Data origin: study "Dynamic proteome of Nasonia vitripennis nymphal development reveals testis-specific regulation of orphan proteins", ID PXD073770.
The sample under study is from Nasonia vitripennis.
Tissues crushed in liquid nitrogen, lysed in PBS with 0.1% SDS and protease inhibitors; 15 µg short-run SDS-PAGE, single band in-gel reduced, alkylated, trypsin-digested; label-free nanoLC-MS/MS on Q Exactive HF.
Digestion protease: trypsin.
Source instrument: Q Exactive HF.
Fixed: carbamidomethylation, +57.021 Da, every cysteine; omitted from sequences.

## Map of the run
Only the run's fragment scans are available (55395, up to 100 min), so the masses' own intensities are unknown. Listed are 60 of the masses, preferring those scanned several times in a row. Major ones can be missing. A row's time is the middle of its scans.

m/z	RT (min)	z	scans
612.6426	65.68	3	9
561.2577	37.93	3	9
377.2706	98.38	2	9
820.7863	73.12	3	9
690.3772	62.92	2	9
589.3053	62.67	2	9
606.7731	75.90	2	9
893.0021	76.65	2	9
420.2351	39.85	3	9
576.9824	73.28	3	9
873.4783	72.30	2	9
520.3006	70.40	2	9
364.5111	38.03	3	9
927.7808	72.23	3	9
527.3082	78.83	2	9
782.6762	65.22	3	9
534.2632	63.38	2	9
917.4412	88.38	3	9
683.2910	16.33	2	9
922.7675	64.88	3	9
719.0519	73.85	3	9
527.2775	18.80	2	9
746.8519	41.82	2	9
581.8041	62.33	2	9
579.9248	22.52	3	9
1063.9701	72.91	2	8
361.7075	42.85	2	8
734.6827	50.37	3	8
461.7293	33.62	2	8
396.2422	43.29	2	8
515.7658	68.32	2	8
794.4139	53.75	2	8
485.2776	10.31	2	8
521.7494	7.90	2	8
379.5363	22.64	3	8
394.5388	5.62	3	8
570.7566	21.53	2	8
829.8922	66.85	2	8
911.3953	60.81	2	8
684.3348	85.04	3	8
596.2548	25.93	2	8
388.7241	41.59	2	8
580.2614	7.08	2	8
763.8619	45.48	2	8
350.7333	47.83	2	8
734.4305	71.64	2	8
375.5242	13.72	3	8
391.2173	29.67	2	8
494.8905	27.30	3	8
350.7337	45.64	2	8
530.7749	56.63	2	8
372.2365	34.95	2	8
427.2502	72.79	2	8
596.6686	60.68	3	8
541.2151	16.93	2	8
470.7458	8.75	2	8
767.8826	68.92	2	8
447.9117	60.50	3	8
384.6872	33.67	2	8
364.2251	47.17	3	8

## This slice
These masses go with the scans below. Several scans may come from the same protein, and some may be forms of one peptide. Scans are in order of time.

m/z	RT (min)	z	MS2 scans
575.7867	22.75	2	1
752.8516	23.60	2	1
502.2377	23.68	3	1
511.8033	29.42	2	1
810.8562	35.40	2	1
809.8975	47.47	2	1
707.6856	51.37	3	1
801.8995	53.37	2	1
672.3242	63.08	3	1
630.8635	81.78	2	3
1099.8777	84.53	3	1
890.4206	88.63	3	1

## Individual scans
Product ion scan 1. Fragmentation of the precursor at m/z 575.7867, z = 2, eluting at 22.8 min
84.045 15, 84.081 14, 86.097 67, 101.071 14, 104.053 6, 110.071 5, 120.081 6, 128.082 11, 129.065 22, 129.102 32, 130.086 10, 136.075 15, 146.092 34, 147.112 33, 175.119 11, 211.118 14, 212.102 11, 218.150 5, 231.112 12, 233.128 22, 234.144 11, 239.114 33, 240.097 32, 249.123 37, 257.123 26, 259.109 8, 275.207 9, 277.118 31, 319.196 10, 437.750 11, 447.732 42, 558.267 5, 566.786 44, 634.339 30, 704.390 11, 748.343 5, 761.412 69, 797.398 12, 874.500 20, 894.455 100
Marked peaks:
- E-H2O immonium, 84.05
- K-NH3 immonium, 84.08
- a(1)+, 101.07
- y(1)-H2O+, 129.10
- y(1)-NH3+, 130.09
- Y immonium, 136.08
- y(1)+, 147.11
- y(2)+, 218.15
- b(2)-H2O+, 239.11
- b(2)-NH3+, 240.10
- b(2)+, 257.12
- y(3)+, 319.20
- y(8)++, 447.73
- p-H2O++, 566.79
- y(6)+, 634.34
- y(7)+, 797.40
- y(8)+, 894.46
Best hit: QQPYSVETAK - 0.90

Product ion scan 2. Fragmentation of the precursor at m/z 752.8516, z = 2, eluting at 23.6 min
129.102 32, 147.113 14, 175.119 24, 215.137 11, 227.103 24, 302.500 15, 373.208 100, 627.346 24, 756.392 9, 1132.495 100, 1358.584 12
Marked peaks:
- y(1)-H2O+, 129.10
- y(1)+, 147.11
- internal-PE, 227.10
- y(3)+, 373.21
- b(5)+, 627.35
- b(6)+, 756.39
- b(9)+, 1132.50
- b(11)+, 1358.58
Best hit: LREIDECTDPEK - 0.90

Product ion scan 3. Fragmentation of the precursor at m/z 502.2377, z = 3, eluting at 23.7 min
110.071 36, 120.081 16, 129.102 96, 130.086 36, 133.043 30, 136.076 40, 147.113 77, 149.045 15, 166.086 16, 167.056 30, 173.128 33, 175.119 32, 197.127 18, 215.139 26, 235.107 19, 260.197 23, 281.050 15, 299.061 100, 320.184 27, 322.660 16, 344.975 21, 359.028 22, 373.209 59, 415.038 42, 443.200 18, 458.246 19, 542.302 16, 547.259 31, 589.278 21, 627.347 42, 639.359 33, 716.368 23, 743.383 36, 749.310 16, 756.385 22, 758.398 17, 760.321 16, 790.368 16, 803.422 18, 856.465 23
The same neutral mass as scan 2, in a different charge state and at about the same time. Shared peaks include that scan's b(5)+, b(6)+, y(1)+ and y(3)+.
Marked peaks:
- y(1)-H2O+, 129.10
- y(1)-NH3+, 130.09
- C(cam) immonium, 133.04
- y(1)+, 147.11
- y(3)+, 373.21
- y(5)+, 589.28
- b(5)+, 627.35
- y(6)+, 749.31
- b(6)+, 756.39
Best hit: LREIDECTDPEK - 0.90

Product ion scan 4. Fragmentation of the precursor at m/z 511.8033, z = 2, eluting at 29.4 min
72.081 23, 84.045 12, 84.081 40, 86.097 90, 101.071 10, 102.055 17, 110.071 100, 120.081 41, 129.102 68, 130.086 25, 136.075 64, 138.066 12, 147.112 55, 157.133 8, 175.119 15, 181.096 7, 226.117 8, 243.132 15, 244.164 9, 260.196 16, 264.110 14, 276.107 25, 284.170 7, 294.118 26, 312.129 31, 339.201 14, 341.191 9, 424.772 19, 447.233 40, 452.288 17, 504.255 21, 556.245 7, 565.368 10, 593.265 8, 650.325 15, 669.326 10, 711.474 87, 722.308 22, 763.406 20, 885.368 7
Marked peaks:
- K-NH3 immonium, 84.08
- L/I immonium, 86.10
- H immonium, 110.07
- y(1)-H2O+, 129.10
- y(1)-NH3+, 130.09
- y(1)+, 147.11
- internal-PAG, 226.12
- y(2)+, 260.20
- b(3)-H2O+, 294.12
- b(3)+, 312.13
- internal-PAGL, 339.20
- y(8)++, 424.77
- internal-PAGLL, 452.29
- internal-PAGLLL, 565.37
- b(7)+, 650.33
- y(7)+, 711.47
- b(8)+, 763.41
Best hit: SSHPAGLLLK - 0.99

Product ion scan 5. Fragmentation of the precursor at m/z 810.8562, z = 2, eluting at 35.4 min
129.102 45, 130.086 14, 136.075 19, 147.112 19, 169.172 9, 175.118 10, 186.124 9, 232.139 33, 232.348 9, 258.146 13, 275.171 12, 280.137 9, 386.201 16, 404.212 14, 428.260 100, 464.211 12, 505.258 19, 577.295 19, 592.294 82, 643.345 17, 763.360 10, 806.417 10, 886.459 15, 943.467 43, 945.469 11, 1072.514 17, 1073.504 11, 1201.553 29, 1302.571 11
Marked peaks:
- y(1)+, 175.12
- y(2)+, 232.14
- y(4)+, 428.26
- y(6)+, 643.35
- y(8)+, 886.46
- y(9)+, 943.47
- y(10)+, 1072.51
- y(11)+, 1201.55
Best hit: GAGSM[+15.9949]EEGGWSQPVGR - 0.99

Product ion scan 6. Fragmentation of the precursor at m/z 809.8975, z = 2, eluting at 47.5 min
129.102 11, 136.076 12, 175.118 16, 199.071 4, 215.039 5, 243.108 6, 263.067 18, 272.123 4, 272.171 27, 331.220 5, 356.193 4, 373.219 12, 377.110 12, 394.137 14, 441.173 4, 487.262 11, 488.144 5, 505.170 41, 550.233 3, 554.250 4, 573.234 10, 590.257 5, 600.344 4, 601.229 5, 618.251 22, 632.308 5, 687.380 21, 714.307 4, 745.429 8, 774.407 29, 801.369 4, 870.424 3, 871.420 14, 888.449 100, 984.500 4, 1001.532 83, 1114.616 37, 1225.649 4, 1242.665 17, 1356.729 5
Marked peaks:
- y(1)+, 175.12
- b(2)-CH4SO+, 199.07
- internal-NQ, 243.11
- b(2)+, 263.07
- y(2)+, 272.17
- y(3)-NH3+, 356.19
- y(3)+, 373.22
- b(3)+, 377.11
- b(4)-CH4SO+, 441.17
- y(4)+, 487.26
- b(4)-NH3+, 488.14
- b(4)+, 505.17
- a(5)+, 590.26
- y(5)+, 600.34
- b(5)-NH3+, 601.23
- b(5)+, 618.25
- y(6)+, 687.38
- b(6)-NH3+, 714.31
- y(7)+, 774.41
- p-NH3++, 801.37
- y(8)-NH3+, 871.42
- y(8)+, 888.45
- y(9)-NH3+, 984.50
- y(9)+, 1001.53
- y(10)+, 1114.62
- y(11)-NH3+, 1225.65
- y(11)+, 1242.67
- y(12)+, 1356.73
Best hit: M[+15.9949]DNQLINSSLNTPR - 0.99

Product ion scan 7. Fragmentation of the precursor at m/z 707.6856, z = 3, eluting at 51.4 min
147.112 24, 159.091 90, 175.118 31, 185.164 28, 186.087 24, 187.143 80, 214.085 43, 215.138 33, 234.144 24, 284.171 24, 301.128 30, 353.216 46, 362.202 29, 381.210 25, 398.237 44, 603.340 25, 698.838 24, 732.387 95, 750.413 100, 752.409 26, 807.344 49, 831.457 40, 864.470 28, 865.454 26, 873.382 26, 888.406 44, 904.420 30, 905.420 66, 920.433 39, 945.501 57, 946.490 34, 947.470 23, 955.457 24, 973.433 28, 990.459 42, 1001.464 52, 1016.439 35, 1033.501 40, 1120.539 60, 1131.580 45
Marked peaks:
- y(1)+, 147.11
- W immonium, 159.09
- b(2)+, 186.09
- y(2)+, 234.14
- y(3)+, 362.20
- y(5)+, 603.34
- y(6)+, 732.39
- y(7)+, 831.46
- b(8)-H2O+, 873.38
- y(8)+, 945.50
- b(9)-NH3+, 973.43
- b(9)+, 990.46
- y(9)+, 1131.58
Best hit: ANFKNDNSVWNVEQIQSK - 0.99

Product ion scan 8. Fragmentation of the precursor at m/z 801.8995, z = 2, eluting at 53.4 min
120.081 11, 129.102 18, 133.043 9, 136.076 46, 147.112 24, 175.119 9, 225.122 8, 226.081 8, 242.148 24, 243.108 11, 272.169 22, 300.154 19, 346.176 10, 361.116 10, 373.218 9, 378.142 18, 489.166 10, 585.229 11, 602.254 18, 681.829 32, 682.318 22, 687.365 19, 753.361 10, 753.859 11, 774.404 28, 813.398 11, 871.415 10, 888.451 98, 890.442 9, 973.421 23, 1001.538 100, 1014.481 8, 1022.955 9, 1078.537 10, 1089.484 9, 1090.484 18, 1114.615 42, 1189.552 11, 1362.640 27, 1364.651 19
Compared with scan 6, the neutral mass is about 16.00 Da lighter. Recurring here: that scan's y(1)+, y(2)+, y(3)+, y(6)+, y(7)+, y(8)+, y(9)+ and y(10)+. Moved by the same mass: that scan's b(3)+ to 361.12, b(4)+ to 489.17, b(5)+ to 602.25.
Marked peaks:
- y(1)+, 175.12
- internal-QL, 242.15
- internal-NQ, 243.11
- y(2)+, 272.17
- b(3)+, 361.12
- y(3)+, 373.22
- b(4)+, 489.17
- b(5)-NH3+, 585.23
- b(5)+, 602.25
- y(6)+, 687.37
- y(7)+, 774.40
- y(8)-NH3+, 871.42
- y(8)+, 888.45
- y(9)+, 1001.54
- y(10)+, 1114.62
Best hit: MDNQLINSSLNTPR - 0.99

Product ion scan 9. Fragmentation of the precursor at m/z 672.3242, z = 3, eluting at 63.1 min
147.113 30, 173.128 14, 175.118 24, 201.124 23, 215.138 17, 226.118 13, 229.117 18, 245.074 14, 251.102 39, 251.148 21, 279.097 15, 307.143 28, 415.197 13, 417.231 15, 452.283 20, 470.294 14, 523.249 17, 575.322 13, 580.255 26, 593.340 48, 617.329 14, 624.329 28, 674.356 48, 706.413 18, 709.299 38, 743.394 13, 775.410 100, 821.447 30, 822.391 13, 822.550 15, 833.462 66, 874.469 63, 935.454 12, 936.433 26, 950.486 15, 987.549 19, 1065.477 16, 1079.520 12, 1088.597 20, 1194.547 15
Marked peaks:
- y(1)+, 147.11
- b(2)+, 251.15
- y(2)+, 307.14
- b(5)-H2O+, 575.32
- y(4)+, 580.26
- b(5)+, 593.34
- b(6)+, 706.41
- y(5)+, 709.30
- b(7)+, 821.45
- y(6)+, 822.39
- y(7)+, 936.43
- b(8)+, 950.49
- y(8)+, 1065.48
- b(9)+, 1079.52
Best hit: HLLTQIDEENLECLCK - 0.99
Likely co-fragmented peptide: GVVTLVTGGASGLGR [z=2] - y(1)+ 175.12, b(5)+ 470.29, y(8)+ 674.36, y(10)+ 874.47, y(11)+ 987.55, y(12)+ 1088.60

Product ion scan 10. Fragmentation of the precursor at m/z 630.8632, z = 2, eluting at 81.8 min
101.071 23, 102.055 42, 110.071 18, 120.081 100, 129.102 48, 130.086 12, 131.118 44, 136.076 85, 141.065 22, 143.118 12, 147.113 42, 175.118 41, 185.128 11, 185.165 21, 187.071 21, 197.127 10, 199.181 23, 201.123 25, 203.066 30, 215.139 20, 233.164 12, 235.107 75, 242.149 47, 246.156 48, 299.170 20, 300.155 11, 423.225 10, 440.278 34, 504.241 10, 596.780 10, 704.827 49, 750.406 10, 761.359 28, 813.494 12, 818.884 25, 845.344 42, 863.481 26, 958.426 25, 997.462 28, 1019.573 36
Marked peaks:
- Q immonium, 101.07
- E immonium, 102.06
- F immonium, 120.08
- y(1)-H2O+, 129.10
- y(1)-NH3+, 130.09
- y(1)+, 147.11
- b(2)+, 242.15
- b(3)+, 299.17
- y(3)+, 423.23
- y(6)+, 750.41
- y(7)+, 863.48
- y(9)+, 1019.57
Best hit: LQGVIDLVFEK - 0.99

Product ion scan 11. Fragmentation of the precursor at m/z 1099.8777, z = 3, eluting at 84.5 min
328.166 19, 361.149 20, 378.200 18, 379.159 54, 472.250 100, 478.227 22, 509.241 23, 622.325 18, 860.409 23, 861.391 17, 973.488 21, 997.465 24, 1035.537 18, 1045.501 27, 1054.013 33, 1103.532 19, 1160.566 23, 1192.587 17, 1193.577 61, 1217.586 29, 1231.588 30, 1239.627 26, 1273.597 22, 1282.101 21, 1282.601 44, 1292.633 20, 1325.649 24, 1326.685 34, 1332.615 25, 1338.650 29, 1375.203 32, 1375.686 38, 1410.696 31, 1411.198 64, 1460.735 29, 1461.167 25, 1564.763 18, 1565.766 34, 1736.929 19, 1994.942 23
Marked peaks:
- b(3)-H2O+, 328.17
- internal-TYL, 378.20
- y(4)+, 472.25
- b(4)+, 509.24
- b(5)+, 622.33
- y(17)++, 997.47
- y(9)+, 1045.50
- y(18)++, 1054.01
- y(19)++, 1103.53
- y(20)++, 1160.57
- y(21)++, 1217.59
- y(22)-NH3++, 1273.60
- y(22)++, 1282.10
- y(22)++ isotope, 1282.60
- y(11)+, 1332.62
- y(23)++, 1338.65
Best hit: IMTYLLENNVLSNEAFLTWESNKDPAER - 0.90

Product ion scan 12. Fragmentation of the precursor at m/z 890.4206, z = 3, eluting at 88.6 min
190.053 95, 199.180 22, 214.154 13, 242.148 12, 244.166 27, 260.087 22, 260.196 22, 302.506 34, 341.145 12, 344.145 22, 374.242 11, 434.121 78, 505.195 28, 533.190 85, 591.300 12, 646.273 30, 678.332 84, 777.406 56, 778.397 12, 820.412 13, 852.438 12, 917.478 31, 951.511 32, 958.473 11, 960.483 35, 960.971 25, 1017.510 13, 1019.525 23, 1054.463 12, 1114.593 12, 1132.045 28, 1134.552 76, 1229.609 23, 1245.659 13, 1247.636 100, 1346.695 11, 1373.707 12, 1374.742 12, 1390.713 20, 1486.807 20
Marked peaks:
- y(4)-H2O++, 242.15
- y(2)+, 244.17
- b(3)+, 260.09
- y(8)+, 917.48
- y(16)++, 960.48
- y(19)++, 1132.05
- y(11)+, 1245.66
- y(12)+, 1373.71
- y(13)+, 1486.81
Best hit: DGSFDDICSWIQTNISDITKEPK - 0.90

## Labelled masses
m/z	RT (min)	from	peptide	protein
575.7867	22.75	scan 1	QQPYSVETAK	Eukaryotic translation initiation factor 4 gamma 3-like (A0A7M6UG08)
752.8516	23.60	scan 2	LREIDECTDPEK	Eukaryotic translation initiation factor 4 gamma 3-like (A0A7M6UG08)
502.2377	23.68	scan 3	LREIDECTDPEK	Eukaryotic translation initiation factor 4 gamma 3-like (A0A7M6UG08)
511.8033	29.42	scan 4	SSHPAGLLLK	Eukaryotic translation initiation factor 4 gamma 3-like (A0A7M6UG08)
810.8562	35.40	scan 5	GAGSM[+15.9949]EEGGWSQPVGR	Eukaryotic translation initiation factor 4 gamma 3-like (A0A7M6UG08)
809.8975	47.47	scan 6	M[+15.9949]DNQLINSSLNTPR	Eukaryotic translation initiation factor 4 gamma 3-like (A0A7M6UG08)
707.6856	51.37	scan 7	ANFKNDNSVWNVEQIQSK	Eukaryotic translation initiation factor 4 gamma 3-like (A0A7M6UG08)
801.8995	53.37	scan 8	MDNQLINSSLNTPR	Eukaryotic translation initiation factor 4 gamma 3-like (A0A7M6UG08)
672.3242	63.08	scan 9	HLLTQIDEENLECLCK	Eukaryotic translation initiation factor 4 gamma 3-like (A0A7M6UG08)
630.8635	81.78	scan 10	LQGVIDLVFEK	Eukaryotic translation initiation factor 4 gamma 3-like (A0A7M6UG08)
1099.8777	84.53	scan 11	IMTYLLENNVLSNEAFLTWESNKDPAER	Eukaryotic translation initiation factor 4 gamma 3-like (A0A7M6UG08)
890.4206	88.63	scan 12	DGSFDDICSWIQTNISDITKEPK	Eukaryotic translation initiation factor 4 gamma 3-like (A0A7M6UG08)

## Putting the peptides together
- Scans 1, 2, 3, 4, 5, 6, 7, 8, 9, 10, 11 and 12: 10 peptides of Eukaryotic translation initiation factor 4 gamma 3-like (A0A7M6UG08). These scans cover residues 369-379, 441-452, 498-513, 589-602, 615-630, 633-642, 959-976, 983-1005 and 1065-1102 of its 1131 residues.